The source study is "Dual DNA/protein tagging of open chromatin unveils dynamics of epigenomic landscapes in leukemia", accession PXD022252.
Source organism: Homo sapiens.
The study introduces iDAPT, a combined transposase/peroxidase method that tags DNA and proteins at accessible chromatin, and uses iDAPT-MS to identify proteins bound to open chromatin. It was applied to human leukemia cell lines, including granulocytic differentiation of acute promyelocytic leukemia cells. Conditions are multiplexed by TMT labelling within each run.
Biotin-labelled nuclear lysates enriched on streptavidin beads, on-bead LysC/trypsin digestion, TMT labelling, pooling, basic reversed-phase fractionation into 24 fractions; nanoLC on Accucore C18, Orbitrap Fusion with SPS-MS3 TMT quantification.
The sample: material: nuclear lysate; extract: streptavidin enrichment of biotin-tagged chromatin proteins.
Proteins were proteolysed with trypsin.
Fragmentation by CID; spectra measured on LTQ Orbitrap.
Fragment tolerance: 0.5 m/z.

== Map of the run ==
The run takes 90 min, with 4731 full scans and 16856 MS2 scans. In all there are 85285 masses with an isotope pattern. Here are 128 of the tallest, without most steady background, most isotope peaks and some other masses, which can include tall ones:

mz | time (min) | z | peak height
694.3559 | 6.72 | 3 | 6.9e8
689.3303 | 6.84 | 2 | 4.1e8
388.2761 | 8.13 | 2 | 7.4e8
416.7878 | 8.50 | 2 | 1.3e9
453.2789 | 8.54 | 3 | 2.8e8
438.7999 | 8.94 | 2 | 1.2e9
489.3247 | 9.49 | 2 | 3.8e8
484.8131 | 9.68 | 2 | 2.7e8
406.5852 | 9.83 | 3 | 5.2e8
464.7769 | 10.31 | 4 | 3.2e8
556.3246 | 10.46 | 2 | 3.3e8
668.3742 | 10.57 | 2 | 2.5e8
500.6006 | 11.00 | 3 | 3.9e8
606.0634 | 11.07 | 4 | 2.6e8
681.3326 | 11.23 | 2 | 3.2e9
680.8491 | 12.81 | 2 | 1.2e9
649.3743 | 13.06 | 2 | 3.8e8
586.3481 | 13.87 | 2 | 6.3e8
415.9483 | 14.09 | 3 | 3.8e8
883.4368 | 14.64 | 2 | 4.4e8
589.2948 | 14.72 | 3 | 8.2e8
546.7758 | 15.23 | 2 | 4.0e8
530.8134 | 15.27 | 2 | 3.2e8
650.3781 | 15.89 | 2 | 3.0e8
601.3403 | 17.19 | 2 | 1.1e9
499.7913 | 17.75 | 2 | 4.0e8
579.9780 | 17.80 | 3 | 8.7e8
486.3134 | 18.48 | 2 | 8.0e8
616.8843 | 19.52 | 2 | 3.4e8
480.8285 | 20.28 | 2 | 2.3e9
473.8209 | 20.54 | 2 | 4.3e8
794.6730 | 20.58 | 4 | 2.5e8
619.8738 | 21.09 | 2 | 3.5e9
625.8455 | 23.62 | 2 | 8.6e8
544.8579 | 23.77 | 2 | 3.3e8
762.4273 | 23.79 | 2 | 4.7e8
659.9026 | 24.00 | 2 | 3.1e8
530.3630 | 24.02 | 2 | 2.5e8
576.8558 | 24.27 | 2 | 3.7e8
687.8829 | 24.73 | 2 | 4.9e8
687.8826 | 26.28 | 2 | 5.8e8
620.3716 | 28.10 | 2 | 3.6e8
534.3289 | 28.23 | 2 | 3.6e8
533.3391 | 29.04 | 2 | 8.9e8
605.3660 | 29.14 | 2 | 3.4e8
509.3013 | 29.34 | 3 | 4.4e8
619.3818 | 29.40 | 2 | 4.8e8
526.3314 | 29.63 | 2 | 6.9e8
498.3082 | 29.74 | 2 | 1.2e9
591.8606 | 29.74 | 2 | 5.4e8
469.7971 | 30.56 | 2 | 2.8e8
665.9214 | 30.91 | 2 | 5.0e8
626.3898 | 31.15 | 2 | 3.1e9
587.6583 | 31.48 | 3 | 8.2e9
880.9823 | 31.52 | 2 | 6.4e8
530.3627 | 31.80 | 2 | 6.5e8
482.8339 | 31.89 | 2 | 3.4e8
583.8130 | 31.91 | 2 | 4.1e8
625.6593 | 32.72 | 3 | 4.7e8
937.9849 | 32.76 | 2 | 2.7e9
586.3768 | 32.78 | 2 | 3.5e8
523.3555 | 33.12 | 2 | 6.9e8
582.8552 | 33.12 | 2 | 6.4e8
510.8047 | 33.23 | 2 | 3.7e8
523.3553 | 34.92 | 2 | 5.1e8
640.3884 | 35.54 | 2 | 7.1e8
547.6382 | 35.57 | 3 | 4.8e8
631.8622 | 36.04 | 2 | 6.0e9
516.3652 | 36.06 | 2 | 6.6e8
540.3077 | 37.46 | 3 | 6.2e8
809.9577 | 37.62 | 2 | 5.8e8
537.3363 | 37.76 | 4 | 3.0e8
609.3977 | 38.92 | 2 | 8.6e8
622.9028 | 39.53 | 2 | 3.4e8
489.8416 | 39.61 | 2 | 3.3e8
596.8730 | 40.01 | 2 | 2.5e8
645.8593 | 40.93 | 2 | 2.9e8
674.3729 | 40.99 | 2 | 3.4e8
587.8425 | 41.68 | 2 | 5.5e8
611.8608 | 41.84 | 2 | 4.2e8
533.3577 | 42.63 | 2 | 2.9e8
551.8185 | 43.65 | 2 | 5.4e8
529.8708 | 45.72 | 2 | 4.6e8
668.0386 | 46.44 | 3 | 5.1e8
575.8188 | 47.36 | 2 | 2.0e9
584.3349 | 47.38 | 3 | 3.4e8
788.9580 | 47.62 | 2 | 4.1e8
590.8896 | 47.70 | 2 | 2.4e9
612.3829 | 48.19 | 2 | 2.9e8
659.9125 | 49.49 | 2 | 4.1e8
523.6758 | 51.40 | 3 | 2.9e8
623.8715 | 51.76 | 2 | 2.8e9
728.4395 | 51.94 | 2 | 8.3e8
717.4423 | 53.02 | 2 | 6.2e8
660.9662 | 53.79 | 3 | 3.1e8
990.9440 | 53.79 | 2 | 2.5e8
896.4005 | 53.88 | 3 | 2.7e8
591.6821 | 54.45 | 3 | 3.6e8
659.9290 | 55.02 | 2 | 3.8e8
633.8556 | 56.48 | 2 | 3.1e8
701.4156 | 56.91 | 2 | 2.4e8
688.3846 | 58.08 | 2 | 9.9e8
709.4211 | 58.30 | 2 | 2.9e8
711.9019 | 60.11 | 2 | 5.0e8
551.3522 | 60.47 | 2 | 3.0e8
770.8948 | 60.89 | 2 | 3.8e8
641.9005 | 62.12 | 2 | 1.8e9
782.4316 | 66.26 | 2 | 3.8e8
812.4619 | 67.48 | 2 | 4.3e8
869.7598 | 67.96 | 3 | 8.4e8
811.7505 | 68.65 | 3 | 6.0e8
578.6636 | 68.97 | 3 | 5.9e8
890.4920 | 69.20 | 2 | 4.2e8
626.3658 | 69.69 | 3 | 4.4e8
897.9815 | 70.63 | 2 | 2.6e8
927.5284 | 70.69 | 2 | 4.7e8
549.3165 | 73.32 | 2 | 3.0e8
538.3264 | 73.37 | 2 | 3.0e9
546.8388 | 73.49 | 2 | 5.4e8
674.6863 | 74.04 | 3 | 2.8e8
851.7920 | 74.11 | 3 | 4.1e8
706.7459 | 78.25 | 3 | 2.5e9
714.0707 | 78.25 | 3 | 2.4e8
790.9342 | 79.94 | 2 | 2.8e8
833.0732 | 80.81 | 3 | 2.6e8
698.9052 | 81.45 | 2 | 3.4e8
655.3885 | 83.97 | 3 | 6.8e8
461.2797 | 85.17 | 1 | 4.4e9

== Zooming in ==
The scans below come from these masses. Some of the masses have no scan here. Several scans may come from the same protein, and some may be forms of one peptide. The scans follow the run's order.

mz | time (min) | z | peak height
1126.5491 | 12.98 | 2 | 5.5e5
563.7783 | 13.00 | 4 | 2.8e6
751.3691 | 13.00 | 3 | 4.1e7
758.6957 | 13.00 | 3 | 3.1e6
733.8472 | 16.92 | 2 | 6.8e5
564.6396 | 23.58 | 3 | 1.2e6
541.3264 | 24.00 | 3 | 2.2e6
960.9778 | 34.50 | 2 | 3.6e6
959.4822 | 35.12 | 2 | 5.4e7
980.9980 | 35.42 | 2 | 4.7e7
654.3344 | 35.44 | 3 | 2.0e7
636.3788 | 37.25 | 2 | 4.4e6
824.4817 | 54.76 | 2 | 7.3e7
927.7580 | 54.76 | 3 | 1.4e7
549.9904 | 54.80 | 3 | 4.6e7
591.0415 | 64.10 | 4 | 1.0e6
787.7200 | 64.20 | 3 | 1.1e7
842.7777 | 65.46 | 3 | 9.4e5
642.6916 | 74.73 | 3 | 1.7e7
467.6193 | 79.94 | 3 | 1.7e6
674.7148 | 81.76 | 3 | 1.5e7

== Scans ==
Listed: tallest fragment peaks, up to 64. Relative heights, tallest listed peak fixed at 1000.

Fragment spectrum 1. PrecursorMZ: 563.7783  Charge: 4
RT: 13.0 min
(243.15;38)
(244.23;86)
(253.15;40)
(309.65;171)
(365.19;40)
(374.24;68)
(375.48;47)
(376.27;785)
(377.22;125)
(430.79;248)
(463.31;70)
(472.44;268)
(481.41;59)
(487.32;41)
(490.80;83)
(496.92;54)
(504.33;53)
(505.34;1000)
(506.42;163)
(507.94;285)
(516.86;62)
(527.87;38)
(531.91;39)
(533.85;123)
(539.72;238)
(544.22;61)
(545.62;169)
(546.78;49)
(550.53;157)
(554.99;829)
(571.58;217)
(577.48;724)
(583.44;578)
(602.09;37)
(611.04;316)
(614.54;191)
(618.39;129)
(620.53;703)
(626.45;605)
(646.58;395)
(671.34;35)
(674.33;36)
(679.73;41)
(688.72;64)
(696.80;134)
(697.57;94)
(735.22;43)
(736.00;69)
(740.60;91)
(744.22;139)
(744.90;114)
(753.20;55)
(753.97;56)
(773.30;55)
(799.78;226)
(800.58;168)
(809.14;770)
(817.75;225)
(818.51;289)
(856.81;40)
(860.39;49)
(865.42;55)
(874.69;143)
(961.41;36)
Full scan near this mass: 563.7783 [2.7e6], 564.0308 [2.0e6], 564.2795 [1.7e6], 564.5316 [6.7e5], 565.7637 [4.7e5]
Match: (+229.16)-QGEDNSTAQDTEELEK(+229.16)
Match probability: 99%
Source protein: Protein LYRIC (MTDH, Q86UE4)
Peak identities: y2 = 505.34 | y1 = 376.27 | b13-H2O++ = 809.14 | y9++ = 646.58 | y8++ = 611.04 | b8-H2O++ = 507.94 | b13++ = 817.75 | y3++ = 309.65 | y2 isotope = 506.42 | b14++ = 874.69 | y10++ = 696.80 | y3 = 618.39 | y1 isotope = 377.22 | y11++ = 740.60 | y4++ = 374.24 | b8++ = 516.86 | b3 = 544.22 | b5 = 773.30 | b6 = 860.39 | y2-H2O = 487.32 | y2++ = 253.15 | b7 = 961.41

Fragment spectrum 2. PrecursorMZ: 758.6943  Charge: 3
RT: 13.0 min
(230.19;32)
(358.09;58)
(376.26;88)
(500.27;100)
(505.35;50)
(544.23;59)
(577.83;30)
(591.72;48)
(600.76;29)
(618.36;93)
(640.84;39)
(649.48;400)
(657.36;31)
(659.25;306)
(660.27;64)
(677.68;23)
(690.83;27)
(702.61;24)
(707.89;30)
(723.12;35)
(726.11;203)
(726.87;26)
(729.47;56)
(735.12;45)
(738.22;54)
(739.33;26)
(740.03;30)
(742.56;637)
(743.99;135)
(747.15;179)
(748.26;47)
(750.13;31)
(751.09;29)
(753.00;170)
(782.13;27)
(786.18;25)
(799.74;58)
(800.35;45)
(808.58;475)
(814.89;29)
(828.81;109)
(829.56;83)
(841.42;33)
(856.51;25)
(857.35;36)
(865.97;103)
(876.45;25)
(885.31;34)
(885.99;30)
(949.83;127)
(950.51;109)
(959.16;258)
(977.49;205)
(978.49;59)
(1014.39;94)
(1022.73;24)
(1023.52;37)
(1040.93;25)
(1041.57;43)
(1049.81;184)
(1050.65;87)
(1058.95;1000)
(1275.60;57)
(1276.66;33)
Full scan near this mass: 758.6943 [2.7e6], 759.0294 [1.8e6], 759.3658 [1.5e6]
Compared with scan 1, this peptide measures about 21.98 Da heavier. Recurring here: that scan's b3, y1, y2 and y3. Moved by the same mass, divided by the ion's charge: scan 1's b13++ to 828.81, b14++ to 885.31, y9++ to 657.36, y10++ to 707.89.
Match: (+229.16)-QGEDNSTAQDTEELEK(+229.16) with a sodium ion in place of a proton (+21.982 Da) (unlocalised)
Match probability: 90%
Source protein: Protein LYRIC (MTDH, Q86UE4)
Peak identities: y11-H2O++ = 742.56 | y12++ = 808.58 | b10++ = 649.48 | b4 = 659.25 | y15++ = 959.16 | y6 = 977.49 | p-H2O+++ = 753.00 | b15++ or y15-H2O++ = 949.83 | b13++ = 828.81 | y13++ = 865.97 | b8-H2O = 1014.39 | y3 = 618.36 | y1 = 376.26 | b4 isotope = 660.27 | y6 isotope = 978.49 | b3 = 544.23 | b1 = 358.09 | y4-H2O = 729.47 | y2 = 505.35 | b14++ = 885.31 | y9++ = 657.36 | y10++ = 707.89 | b11-H2O++ = 690.83 | y5 = 876.45

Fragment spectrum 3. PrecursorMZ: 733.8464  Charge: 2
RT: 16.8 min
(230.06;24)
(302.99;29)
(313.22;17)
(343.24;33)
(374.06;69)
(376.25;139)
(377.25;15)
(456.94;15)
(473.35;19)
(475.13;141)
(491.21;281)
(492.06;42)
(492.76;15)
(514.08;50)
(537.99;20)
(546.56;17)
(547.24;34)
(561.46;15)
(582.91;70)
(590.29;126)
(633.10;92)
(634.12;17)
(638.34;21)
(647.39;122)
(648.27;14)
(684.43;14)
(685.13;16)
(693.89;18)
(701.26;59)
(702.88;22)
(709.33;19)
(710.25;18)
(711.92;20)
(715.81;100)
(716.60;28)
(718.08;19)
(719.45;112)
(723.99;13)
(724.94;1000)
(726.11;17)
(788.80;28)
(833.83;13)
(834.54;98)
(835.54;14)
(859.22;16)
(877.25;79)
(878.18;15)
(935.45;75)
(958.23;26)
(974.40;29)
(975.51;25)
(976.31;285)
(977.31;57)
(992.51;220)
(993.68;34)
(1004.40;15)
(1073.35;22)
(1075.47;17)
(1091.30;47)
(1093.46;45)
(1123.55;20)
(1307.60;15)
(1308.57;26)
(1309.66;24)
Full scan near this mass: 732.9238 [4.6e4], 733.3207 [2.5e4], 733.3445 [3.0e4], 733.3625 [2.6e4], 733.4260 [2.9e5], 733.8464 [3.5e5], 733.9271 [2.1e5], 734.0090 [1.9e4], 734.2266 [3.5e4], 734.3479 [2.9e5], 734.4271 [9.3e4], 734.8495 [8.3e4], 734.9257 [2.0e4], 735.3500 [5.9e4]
Match: (+42.01)-MEATGTDEVDK(+229.16)
Match probability: 99%
Source protein: Cysteine protease ATG4C (ATG4C, Q96DT6)
Peak identities: p-H2O++ = 724.94 | b9 = 976.31 | y2 = 491.21 | y7 = 992.51 | b4 = 475.13 | y1 = 376.25 | y3 = 590.29 | y10++ = 647.39 | y4 = 719.45 | y5 = 834.54 | b6 = 633.10 | b8 = 877.25 | y6 = 935.45 | y9++ = 582.91 | b3 = 374.06 | y4-H2O = 701.26 | b9 isotope = 977.31 | b5-H2O = 514.08 | b10 = 1091.30 | y8 = 1093.46 | y2 isotope = 492.06 | y8++ = 547.24 | y7 isotope = 993.68 | y7-H2O = 974.40 | b2 = 302.99 | b9-H2O = 958.23 | b10-H2O = 1073.35 | y10-H2O++ = 638.34 | b6 isotope = 634.12 | y1 isotope = 377.25 | b8 isotope = 878.18 | y5 isotope = 835.54

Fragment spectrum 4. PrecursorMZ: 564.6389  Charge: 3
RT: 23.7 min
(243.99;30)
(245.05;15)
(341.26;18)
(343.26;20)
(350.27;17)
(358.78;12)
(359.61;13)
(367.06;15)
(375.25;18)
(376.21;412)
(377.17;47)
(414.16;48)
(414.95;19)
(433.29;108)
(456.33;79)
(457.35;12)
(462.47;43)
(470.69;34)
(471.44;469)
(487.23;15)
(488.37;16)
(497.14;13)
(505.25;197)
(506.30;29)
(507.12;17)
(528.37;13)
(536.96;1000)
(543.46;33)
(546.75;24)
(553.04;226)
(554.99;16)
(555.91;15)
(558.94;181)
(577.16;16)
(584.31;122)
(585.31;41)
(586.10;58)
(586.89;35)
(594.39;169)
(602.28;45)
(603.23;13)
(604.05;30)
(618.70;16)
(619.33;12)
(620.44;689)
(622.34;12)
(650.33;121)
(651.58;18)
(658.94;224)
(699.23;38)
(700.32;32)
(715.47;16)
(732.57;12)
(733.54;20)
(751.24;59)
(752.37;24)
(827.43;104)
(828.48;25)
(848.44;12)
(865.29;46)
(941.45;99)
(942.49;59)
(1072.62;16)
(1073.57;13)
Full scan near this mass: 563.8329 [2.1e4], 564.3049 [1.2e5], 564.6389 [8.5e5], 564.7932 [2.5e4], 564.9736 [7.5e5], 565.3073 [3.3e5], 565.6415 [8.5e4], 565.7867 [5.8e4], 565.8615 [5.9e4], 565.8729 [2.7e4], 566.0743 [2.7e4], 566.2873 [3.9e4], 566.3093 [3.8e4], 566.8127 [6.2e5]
Match: (+229.16)-LIQDQNMDEK(+229.16)
Match probability: 99%
Source protein: Pinin (PNN, Q9H307)
Peak identities: b7++ = 536.96 | y3 = 620.44 | b6++ = 471.44 | y1 = 376.21 | b9++ = 658.94 | y2 = 505.25 | p-H2O+++ = 558.94 | b8++ = 594.39 | b3 = 584.31 | y5++ = 433.29 | b5 = 827.43 | b6 = 941.45 | b2 = 456.33 | b6 isotope = 942.49 | y4 = 751.24 | b5++ = 414.16 | y1 isotope = 377.17 | y5 = 865.29 | y3-H2O = 602.28 | b4 = 699.23 | y2 isotope = 506.30 | b5 isotope = 828.48 | y4 isotope = 752.37 | b1 = 343.26 | y3-H2O isotope = 603.23 | b2 isotope = 457.35

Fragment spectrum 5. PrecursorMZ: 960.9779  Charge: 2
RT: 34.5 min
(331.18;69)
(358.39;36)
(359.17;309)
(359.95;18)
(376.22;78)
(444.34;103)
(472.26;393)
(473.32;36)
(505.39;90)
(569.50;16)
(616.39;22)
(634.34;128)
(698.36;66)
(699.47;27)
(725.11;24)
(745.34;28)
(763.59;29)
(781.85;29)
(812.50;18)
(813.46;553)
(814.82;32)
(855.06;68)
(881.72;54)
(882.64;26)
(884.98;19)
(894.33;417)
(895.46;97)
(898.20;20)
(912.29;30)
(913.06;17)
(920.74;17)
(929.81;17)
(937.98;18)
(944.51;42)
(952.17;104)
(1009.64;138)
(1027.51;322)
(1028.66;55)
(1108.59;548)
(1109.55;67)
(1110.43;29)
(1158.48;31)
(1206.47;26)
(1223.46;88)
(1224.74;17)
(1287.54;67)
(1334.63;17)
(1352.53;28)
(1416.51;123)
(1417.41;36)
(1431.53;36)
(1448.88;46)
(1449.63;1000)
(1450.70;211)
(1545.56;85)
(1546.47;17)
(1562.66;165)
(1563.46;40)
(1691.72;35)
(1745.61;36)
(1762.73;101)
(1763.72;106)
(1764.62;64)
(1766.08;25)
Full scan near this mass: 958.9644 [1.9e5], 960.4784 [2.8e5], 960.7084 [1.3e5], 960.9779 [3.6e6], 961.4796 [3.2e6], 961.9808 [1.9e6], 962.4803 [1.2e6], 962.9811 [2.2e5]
Match: (+229.16)-EIPEDVDMEEEK(+229.16)
Match probability: 99%
Source protein: WD repeat-containing protein 75 (WDR75, Q8IWA0)
Peak identities: y10 = 1449.63 | b5 = 813.46 | y7 = 1108.59 | y5 = 894.33 | b2 = 472.26 | b7 = 1027.51 | b1 = 359.17 | y10 isotope = 1450.70 | y11 = 1562.66 | y6 or b7-H2O = 1009.64 | y3 = 634.34 | b10 = 1416.51 | p-H2O++ = 952.17 | a2 = 444.34 | y5 isotope = 895.46 | y2 or y6++ = 505.39 | y8 = 1223.46 | b11 = 1545.56 | y1 = 376.22 | a1 = 331.18 | b9 = 1287.54 | y7 isotope = 1109.55 | b4 = 698.36 | b7 isotope = 1028.66 | b10 isotope = 1417.41 | b2 isotope = 473.32 | y10-H2O = 1431.53 | b8 = 1158.48 | b6 = 912.29 | y4 = 763.59 | y11++ = 781.85 | y9 = 1352.53 | y4-H2O = 745.34 | b4 isotope = 699.47 | y8-NH3 = 1206.47 | y3-H2O = 616.39 | y9-H2O = 1334.63 | b11 isotope = 1546.47

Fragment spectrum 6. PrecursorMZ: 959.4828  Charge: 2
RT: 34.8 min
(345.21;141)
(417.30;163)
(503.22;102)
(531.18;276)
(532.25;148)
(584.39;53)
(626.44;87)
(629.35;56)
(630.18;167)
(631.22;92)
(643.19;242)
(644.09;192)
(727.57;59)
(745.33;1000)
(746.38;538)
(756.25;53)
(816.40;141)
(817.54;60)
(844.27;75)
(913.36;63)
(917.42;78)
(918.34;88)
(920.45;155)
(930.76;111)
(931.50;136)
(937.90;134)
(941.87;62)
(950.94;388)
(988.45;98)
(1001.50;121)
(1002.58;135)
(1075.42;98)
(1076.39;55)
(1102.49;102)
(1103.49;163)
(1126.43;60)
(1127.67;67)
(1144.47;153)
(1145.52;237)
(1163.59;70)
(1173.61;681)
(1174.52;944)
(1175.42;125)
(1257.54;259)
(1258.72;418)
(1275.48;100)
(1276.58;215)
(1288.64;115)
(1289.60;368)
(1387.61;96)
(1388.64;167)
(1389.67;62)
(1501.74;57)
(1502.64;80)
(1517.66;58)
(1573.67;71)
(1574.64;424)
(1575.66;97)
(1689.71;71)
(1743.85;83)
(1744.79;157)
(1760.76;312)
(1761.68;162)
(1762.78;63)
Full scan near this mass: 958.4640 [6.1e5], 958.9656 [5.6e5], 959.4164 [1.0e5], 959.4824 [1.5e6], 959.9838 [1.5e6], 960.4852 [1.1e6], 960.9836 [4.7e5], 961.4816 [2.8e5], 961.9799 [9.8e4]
Match: (+229.16)-DGEVDATASSIPELER
Match probability: 99%
Source protein: Bromodomain adjacent to zinc finger domain protein 2A (BAZ2A, Q9UIF9)
Peak identities: b5 = 745.33 | y11 = 1173.61 | b5 isotope = 746.38 | p-H2O++ = 950.94 | b3 = 531.18 | b11-H2O = 1257.54 | y5 = 643.19 | b4 = 630.18 | y3 = 417.30 | b10-H2O = 1144.47 | b1 = 345.21 | b6 = 816.40 | y9 = 1001.50 | y12 = 1288.64 | a3 = 503.22 | y10 = 1102.49 | b11 = 1275.48 | b9 = 1075.42 | b8 = 988.45 | y13 = 1387.61 | b15 = 1743.85 | b7 = 917.42 | y15 = 1573.67 | y8-NH3 = 913.36 | b6 isotope = 817.54 | b5-H2O = 727.57 | b13 = 1501.74 | b9 isotope = 1076.39 | y6 = 756.25

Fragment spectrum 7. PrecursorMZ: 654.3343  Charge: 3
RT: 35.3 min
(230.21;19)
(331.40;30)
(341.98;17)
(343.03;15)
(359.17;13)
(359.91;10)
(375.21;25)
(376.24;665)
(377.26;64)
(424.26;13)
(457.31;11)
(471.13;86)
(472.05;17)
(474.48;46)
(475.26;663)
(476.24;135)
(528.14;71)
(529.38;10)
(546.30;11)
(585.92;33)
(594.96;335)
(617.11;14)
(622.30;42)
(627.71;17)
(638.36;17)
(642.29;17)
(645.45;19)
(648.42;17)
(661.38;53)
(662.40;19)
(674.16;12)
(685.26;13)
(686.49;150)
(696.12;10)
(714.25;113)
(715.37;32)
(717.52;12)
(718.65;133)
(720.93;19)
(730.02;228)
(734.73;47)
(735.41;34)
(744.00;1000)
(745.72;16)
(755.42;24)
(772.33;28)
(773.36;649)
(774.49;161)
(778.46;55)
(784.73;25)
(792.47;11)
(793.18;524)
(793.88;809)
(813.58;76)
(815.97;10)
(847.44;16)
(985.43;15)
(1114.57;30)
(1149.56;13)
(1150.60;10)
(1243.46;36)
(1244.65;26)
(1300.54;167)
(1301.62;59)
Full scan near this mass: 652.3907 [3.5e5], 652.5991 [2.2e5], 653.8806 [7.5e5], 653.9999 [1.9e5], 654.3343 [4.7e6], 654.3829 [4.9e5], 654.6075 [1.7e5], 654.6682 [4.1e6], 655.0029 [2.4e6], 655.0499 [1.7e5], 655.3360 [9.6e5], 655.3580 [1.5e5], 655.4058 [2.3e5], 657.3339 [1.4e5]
Match: (+229.16)-EEEGVPDEEGWVK(+229.16)
Match probability: 99%
Source protein: Ribosomal RNA-processing protein 7 homolog A (RRP7A, Q9Y3A4) (or a close relative)
Peak identities: b11++ = 744.00 | y1 = 376.24 | y2 = 475.26 | b5 = 773.36 | b12++ = 793.18 | y8++ = 594.96 | b10 = 1300.54 | b5 isotope = 774.49 | y2 isotope = 476.24 | b2-NH3 = 471.13 | y1 isotope = 377.26 | b10 isotope = 1301.62 | y3 = 661.38 | b11-H2O++ = 734.73 | b9++ = 622.30 | b9 = 1243.46 | y8-H2O++ = 585.92 | y3++ = 331.40 | b8 = 1114.57 | b9 isotope = 1244.65 | b5-H2O = 755.42 | y3 isotope = 662.40 | b2-NH3 isotope = 472.05 | b7 = 985.43

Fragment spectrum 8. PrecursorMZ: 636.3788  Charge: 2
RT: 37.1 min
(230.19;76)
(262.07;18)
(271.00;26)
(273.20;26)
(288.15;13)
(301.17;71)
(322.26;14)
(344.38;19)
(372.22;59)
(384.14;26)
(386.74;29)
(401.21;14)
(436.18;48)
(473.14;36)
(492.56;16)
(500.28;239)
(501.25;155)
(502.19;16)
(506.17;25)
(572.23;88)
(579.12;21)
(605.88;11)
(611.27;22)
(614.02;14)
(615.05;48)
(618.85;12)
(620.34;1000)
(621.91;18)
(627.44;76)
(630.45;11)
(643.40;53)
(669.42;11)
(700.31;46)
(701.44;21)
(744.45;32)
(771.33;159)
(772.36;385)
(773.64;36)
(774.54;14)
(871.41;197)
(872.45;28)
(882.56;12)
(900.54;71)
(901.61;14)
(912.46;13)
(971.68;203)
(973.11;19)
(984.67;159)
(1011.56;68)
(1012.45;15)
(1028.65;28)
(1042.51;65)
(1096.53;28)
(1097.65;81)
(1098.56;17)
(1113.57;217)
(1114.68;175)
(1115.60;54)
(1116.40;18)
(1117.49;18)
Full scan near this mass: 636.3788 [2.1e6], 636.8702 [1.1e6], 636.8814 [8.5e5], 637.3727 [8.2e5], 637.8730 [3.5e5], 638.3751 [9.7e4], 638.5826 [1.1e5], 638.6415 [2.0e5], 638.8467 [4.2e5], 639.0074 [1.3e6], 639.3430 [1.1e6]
Match: (+229.16)-AAEAAEVILR
Match probability: 99%
Source protein: T-complex protein 1 subunit beta (CCT2, P78371)
Peak identities: b6 = 772.36 | y4 = 500.28 | y9 = 971.68 | b7 = 871.41 | y7 = 771.33 | b8 = 984.67 | b3 = 501.25 | b4 = 572.23 | b9 = 1097.65 | p-H2O++ = 627.44 | b1 = 301.17 | y8 = 900.54 | b2 = 372.22 | b5 = 643.40 | y6 = 700.31 | a3 = 473.14 | a6 = 744.45 | b7 isotope = 872.45 | y3-NH3 = 384.14 | a1 = 273.20 | y5-H2O = 611.27 | y6 isotope = 701.44 | b9 isotope = 1098.56 | b3 isotope = 502.19 | y3 = 401.21 | y8 isotope = 901.61 | y2 = 288.15

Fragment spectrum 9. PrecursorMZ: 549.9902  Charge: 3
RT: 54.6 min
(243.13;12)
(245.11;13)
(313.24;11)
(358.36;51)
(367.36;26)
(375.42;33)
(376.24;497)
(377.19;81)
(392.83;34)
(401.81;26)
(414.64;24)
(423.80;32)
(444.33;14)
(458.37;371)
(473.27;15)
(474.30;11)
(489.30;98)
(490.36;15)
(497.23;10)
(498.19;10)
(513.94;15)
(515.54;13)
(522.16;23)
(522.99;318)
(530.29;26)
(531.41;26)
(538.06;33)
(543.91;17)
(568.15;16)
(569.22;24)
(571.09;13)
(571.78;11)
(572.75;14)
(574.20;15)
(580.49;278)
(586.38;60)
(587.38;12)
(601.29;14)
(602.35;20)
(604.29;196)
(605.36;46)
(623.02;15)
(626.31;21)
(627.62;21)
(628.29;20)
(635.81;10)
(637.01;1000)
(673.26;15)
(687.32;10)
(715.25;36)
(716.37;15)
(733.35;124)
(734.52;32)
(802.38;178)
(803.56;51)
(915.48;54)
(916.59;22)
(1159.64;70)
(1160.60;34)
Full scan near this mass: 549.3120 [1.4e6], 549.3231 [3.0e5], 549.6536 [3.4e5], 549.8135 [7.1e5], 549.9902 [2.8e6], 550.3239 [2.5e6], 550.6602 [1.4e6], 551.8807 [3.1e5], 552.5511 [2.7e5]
Match: (+229.16)-ALTASEIEDLK(+229.16)
Match probability: 99%
Source protein: Hyaluronan mediated motility receptor (HMMR, O75330)
Peak identities: b10++ = 637.01 | y1 = 376.24 | b7++ = 458.37 | b8++ = 522.99 | b9++ = 580.49 | y3 = 604.29 | b6 = 802.38 | y4 = 733.35 | y2 = 489.30 | y1 isotope = 377.19 | b9 = 1159.64 | b7 = 915.48 | b6 isotope = 803.56 | y3 isotope = 605.36 | b6-H2O++ = 392.83 | b9 isotope = 1160.60 | y5++ = 423.80 | y4 isotope = 734.52 | b6++ = 401.81 | y4++ = 367.36 | b7 isotope = 916.59 | y2 isotope = 490.36

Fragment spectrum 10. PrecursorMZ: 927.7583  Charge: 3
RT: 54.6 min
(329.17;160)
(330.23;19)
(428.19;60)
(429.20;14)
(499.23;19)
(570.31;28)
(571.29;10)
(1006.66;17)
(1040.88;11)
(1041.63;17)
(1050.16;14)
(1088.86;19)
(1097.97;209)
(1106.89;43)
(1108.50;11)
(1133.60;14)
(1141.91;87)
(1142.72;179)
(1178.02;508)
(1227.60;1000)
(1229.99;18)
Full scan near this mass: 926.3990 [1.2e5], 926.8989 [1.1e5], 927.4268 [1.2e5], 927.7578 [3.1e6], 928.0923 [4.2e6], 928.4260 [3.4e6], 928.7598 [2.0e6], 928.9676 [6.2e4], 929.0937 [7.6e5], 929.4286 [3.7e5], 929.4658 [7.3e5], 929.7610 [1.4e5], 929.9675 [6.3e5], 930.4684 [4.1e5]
Match: (+229.16)-IMEETSGMEEEEEEESIAAVPGR
Match probability: 60%
Source protein: Bromodomain adjacent to zinc finger domain protein 2A (BAZ2A, Q9UIF9), if the peptide is right
Peak identities: y3 = 329.17 | b18++ = 1141.91 | y4 = 428.19 | b17++ = 1106.89 | y6 = 570.31 | y5 = 499.23 | y4 isotope = 429.20 | b8 = 1108.50 | y6 isotope = 571.29

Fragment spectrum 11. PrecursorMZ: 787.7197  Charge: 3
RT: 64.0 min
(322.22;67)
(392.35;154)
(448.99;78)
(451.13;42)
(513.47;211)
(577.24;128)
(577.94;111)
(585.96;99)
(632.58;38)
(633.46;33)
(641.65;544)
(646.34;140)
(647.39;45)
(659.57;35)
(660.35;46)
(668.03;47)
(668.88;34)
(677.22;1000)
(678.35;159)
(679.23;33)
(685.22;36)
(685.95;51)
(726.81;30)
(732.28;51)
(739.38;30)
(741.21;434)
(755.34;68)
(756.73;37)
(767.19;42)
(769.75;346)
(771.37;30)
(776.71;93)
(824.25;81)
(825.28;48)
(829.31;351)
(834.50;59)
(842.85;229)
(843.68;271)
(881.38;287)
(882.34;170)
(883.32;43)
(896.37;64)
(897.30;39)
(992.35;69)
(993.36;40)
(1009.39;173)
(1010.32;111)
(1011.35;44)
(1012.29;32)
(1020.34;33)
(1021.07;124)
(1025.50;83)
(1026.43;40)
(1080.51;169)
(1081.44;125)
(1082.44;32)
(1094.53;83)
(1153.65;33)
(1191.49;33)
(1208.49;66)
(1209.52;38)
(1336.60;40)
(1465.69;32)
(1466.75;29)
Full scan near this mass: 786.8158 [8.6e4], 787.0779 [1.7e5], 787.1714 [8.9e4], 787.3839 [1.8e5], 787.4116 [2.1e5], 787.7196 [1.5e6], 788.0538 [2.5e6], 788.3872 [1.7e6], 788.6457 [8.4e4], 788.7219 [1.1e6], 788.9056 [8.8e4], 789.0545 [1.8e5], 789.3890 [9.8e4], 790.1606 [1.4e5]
Match: (+229.16)-GVMEHLEQQAQGFPEEFR
Match probability: 99%
Source protein: Spectrin beta chain, erythrocytic (SPTB, P11277)
Peak identities: y5 = 677.22 | b9++ = 641.65 | b11++ = 741.21 | b12++ = 769.75 | y7 = 881.38 | b13++ = 842.85 | b7++ = 513.47 | y8 = 1009.39 | y7 isotope = 882.34 | y9 = 1080.51 | y5 isotope = 678.35 | b5++ = 392.35 | b4 = 646.34 | b8++ = 577.24 | y9 isotope = 1081.44 | y8 isotope = 1010.32 | b7 = 1025.50 | y6 = 824.25 | a5 = 755.34 | y2 = 322.22 | y10 = 1208.49 | b6 = 896.37 | y6 isotope = 825.28 | b4 isotope = 647.39 | y3 = 451.13 | y11 = 1336.60 | b7 isotope = 1026.43 | b6 isotope = 897.30 | y10 isotope = 1209.52 | b8 = 1153.65 | y10-NH3 = 1191.49 | y12 = 1465.69 | y12 isotope = 1466.75

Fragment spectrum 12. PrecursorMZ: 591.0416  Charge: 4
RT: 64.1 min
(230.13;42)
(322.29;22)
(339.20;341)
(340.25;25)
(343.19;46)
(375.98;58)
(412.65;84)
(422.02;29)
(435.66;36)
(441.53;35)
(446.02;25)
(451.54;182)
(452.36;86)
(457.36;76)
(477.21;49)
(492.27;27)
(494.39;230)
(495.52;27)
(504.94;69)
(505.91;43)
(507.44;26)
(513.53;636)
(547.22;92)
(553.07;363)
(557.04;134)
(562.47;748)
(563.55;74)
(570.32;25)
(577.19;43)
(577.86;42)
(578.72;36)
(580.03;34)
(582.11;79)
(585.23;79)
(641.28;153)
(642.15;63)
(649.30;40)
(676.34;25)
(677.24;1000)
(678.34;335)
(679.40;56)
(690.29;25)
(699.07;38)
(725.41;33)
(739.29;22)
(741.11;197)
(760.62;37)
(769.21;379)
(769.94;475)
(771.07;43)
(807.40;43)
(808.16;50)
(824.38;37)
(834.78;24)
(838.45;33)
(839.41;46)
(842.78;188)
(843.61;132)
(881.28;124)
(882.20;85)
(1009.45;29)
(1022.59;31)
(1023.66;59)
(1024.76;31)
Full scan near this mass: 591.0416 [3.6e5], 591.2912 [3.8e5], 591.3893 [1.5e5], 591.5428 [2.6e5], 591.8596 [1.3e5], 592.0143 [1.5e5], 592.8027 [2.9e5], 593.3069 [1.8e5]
The same neutral mass as scan 11, in a different charge state and at about the same time. Shared peaks include that scan's b7++, b9++, b11++, b13++, y5, y6, y7 and y8.
Match: (+229.16)-GVMEHLEQQAQGFPEEFR
Match probability: 99%
Source protein: Spectrin beta chain, erythrocytic (SPTB, P11277)
Peak identities: y5 = 677.24 | b7++ = 513.53 | b12++ = 769.21 | y5++ = 339.20 | y5 isotope = 678.34 | b11++ = 741.11 | b13++ = 842.78 | b9++ = 641.28 | y7 = 881.28 | y7 isotope = 882.20 | y6++ = 412.65 | y6 = 824.38 | y8 = 1009.45

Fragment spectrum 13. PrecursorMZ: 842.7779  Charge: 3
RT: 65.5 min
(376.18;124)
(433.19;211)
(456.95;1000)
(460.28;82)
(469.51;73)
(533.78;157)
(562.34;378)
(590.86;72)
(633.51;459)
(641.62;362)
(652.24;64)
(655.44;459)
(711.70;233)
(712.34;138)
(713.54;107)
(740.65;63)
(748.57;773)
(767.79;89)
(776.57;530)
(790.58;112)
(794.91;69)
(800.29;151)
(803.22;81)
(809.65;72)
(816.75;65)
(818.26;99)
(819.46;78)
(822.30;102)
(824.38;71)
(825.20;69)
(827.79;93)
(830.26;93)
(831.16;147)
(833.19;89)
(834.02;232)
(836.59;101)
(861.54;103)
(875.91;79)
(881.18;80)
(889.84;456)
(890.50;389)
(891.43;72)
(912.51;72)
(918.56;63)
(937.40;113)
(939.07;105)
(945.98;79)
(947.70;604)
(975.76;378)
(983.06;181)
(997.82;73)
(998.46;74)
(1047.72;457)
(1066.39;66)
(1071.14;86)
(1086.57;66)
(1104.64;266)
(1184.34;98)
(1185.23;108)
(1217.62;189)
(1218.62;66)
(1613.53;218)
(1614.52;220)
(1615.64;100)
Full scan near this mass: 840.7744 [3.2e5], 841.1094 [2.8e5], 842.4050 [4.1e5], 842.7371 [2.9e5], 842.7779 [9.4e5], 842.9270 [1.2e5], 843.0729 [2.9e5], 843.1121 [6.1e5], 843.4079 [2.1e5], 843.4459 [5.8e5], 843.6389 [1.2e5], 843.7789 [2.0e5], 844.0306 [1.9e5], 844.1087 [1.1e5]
Match: (+229.16)-VAELASHEGWLENIDAEGK(+229.16)
Match probability: 99%
Source protein: Spectrin beta chain, erythrocytic (SPTB, P11277)
Peak identities: y5 = 748.57 | b15++ = 947.70 | b12++ = 776.57 | b10++ = 655.44 | y4 = 633.51 | b17++ = 1047.72 | b14++ = 889.84 | y3 = 562.34 | y7 = 975.76 | y8 = 1104.64 | b11++ = 711.70 | y2 = 433.19 | y9 = 1217.62 | b16++ = 983.06 | b8++ = 533.78 | b6 = 800.29 | y1 = 376.18 | b7 = 937.40 | y6 = 861.54 | b13++ = 833.19 | b14-H2O++ = 881.18 | b7++ = 469.51 | b13-H2O++ = 824.38 | b8 = 1066.39 | y8-H2O = 1086.57 | y9 isotope = 1218.62

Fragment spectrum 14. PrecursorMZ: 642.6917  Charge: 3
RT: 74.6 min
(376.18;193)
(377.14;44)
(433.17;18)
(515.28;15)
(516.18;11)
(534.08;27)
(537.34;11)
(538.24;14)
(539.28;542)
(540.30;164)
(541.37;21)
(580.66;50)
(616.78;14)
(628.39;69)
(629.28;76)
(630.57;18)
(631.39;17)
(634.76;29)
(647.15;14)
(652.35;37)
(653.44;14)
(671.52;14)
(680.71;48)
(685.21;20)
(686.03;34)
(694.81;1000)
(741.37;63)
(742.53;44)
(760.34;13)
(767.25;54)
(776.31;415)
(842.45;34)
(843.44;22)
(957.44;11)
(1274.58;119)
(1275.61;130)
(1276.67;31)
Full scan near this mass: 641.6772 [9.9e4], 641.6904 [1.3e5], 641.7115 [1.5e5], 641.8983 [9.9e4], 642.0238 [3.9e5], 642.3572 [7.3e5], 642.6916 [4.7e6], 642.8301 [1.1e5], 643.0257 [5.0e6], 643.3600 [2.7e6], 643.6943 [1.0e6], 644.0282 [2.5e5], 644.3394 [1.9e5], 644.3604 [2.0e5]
Match: (+229.16)-VWILTDDSDIYK(+229.16)
Match probability: 99%
Source protein: WD repeat-containing protein 75 (WDR75, Q8IWA0)
Peak identities: b10++ = 694.81 | y2 = 539.28 | b11++ = 776.31 | y1 = 376.18 | y2 isotope = 540.30 | b9 = 1274.58 | b3 = 628.39 | b4 = 741.37 | y1 isotope = 377.14 | y3 = 652.35 | b5 = 842.45 | b5 isotope = 843.44 | b10-H2O++ = 685.21 | b2 = 515.28 | y3 isotope = 653.44 | b6 = 957.44

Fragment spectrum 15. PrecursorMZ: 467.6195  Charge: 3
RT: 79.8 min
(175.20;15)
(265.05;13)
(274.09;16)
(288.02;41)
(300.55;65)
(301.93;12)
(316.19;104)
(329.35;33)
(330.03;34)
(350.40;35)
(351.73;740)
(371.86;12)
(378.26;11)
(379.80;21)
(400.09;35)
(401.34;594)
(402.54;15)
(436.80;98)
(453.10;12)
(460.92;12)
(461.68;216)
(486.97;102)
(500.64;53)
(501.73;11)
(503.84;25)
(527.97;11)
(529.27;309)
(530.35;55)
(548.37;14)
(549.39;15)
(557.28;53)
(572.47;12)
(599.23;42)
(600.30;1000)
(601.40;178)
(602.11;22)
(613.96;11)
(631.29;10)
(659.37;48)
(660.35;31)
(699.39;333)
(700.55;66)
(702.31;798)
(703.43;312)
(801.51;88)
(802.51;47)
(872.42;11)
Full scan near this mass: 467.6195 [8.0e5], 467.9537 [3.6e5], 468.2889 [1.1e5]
Match: (+229.16)-VAEAVAT(-18.01)FLIR
Match probability: 90%
Source protein: Protein phosphatase methylesterase 1 (PPME1, Q9Y570)
Peak identities: b4 = 600.30 | y6 = 702.31 | y6++ = 351.73 | y3 or y7++ = 401.34 | b5 = 699.39 | y6 isotope = 703.43 | b3 = 529.27 | p-H2O+++ = 461.68 | b4 isotope = 601.40 | y5++ = 316.19 | y8++ = 436.80 | y7 = 801.51 | b5 isotope = 700.55 | b9++ = 557.28 | y7 isotope = 802.51 | y2 = 288.02 | b5++ = 350.40 | b2 = 400.09 | b1 = 329.35

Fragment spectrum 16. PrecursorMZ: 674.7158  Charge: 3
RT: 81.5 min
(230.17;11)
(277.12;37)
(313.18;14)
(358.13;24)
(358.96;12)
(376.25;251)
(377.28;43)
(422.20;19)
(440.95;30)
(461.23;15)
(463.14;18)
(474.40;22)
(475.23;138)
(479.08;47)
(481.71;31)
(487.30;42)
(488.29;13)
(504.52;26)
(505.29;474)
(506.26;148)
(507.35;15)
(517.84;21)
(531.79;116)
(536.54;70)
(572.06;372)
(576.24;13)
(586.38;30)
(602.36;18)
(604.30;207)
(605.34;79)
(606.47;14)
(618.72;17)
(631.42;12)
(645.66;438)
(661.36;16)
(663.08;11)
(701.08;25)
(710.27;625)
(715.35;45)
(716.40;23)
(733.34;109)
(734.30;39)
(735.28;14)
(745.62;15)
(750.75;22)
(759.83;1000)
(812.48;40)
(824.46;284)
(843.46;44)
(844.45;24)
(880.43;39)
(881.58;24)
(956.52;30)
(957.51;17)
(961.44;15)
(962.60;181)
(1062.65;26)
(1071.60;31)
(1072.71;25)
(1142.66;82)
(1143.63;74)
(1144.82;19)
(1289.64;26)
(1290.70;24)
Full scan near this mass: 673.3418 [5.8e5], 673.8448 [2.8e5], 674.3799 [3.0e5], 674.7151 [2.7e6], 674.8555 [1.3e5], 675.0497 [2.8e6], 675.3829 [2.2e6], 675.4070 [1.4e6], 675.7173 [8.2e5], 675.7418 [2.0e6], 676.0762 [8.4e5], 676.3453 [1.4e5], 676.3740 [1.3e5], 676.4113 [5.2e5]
Match: (+229.16)-PFQLQLDAFEVEK(+229.16)
Match probability: 99%
Source protein: Hyaluronan mediated motility receptor (HMMR, O75330)
Peak identities: b11++ = 759.83 | b10++ = 710.27 | y2 = 505.29 | b9++ = 645.66 | b8++ = 572.06 | y1 = 376.25 | y3 = 604.30 | y2 isotope = 506.26 | y4 = 733.34 | b8 = 1142.66 | y3 isotope = 605.34 | b8 isotope = 1143.63 | b5 = 843.46 | y1 isotope = 377.28 | y2-H2O = 487.30 | y5 = 880.43 | y4 isotope = 734.30 | b7 = 1071.60 | b6 = 956.52 | y3-H2O = 586.38 | y5++ = 440.95 | b9 = 1289.64 | b7 isotope = 1072.71 | y5 isotope = 881.58 | b5 isotope = 844.45 | b9 isotope = 1290.70 | b6 isotope = 957.51 | y2-H2O isotope = 488.29

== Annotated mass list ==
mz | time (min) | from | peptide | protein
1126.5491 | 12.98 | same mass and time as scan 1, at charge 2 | (+229.16)-QGEDNSTAQDTEELEK(+229.16) | MTDH
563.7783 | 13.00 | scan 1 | (+229.16)-QGEDNSTAQDTEELEK(+229.16) | MTDH
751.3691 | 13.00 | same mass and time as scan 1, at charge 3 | (+229.16)-QGEDNSTAQDTEELEK(+229.16) | MTDH
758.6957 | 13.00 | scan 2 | (+229.16)-QGEDNSTAQDTEELEK(+229.16) plus a sodium ion in place of a proton (+21.982 Da), site not determined | MTDH
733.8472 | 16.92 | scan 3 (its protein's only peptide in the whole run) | (+42.01)-MEATGTDEVDK(+229.16) | ATG4C (rests on one peptide)
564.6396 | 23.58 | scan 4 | (+229.16)-LIQDQNMDEK(+229.16) | PNN
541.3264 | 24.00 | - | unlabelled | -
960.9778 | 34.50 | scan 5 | (+229.16)-EIPEDVDMEEEK(+229.16) | WDR75
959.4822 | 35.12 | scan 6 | (+229.16)-DGEVDATASSIPELER | BAZ2A
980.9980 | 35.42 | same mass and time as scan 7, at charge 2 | (+229.16)-EEEGVPDEEGWVK(+229.16) | RRP7A (or a close relative)
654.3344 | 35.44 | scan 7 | (+229.16)-EEEGVPDEEGWVK(+229.16) | RRP7A (or a close relative)
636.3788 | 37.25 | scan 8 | (+229.16)-AAEAAEVILR | CCT2
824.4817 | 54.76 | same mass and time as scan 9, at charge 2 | (+229.16)-ALTASEIEDLK(+229.16) | HMMR
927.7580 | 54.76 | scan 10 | (+229.16)-IMEETSGMEEEEEEESIAAVPGR (uncertain) | BAZ2A, if the peptide is right
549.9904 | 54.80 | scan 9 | (+229.16)-ALTASEIEDLK(+229.16) | HMMR
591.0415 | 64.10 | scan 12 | (+229.16)-GVMEHLEQQAQGFPEEFR | SPTB
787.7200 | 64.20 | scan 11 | (+229.16)-GVMEHLEQQAQGFPEEFR | SPTB
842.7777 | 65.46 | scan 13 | (+229.16)-VAELASHEGWLENIDAEGK(+229.16) | SPTB
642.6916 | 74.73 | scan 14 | (+229.16)-VWILTDDSDIYK(+229.16) | WDR75
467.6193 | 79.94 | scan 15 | (+229.16)-VAEAVAT(-18.01)FLIR | PPME1
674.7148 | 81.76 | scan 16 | (+229.16)-PFQLQLDAFEVEK(+229.16) | HMMR

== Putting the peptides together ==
- Scans 5 and 14: 2 peptides of WD repeat-containing protein 75 (WDR75, Q8IWA0). These scans cover residues 472-483 and 766-777 of its 830 residues.
- Scans 9 and 16: 2 peptides of Hyaluronan mediated motility receptor (HMMR, O75330). These scans cover residues 464-474 and 592-604 of its 724 residues.
- Scans 11, 12 and 13: 2 peptides of Spectrin beta chain, erythrocytic (SPTB, P11277). These scans cover residues 797-814 and 1319-1337 of its 2137 residues.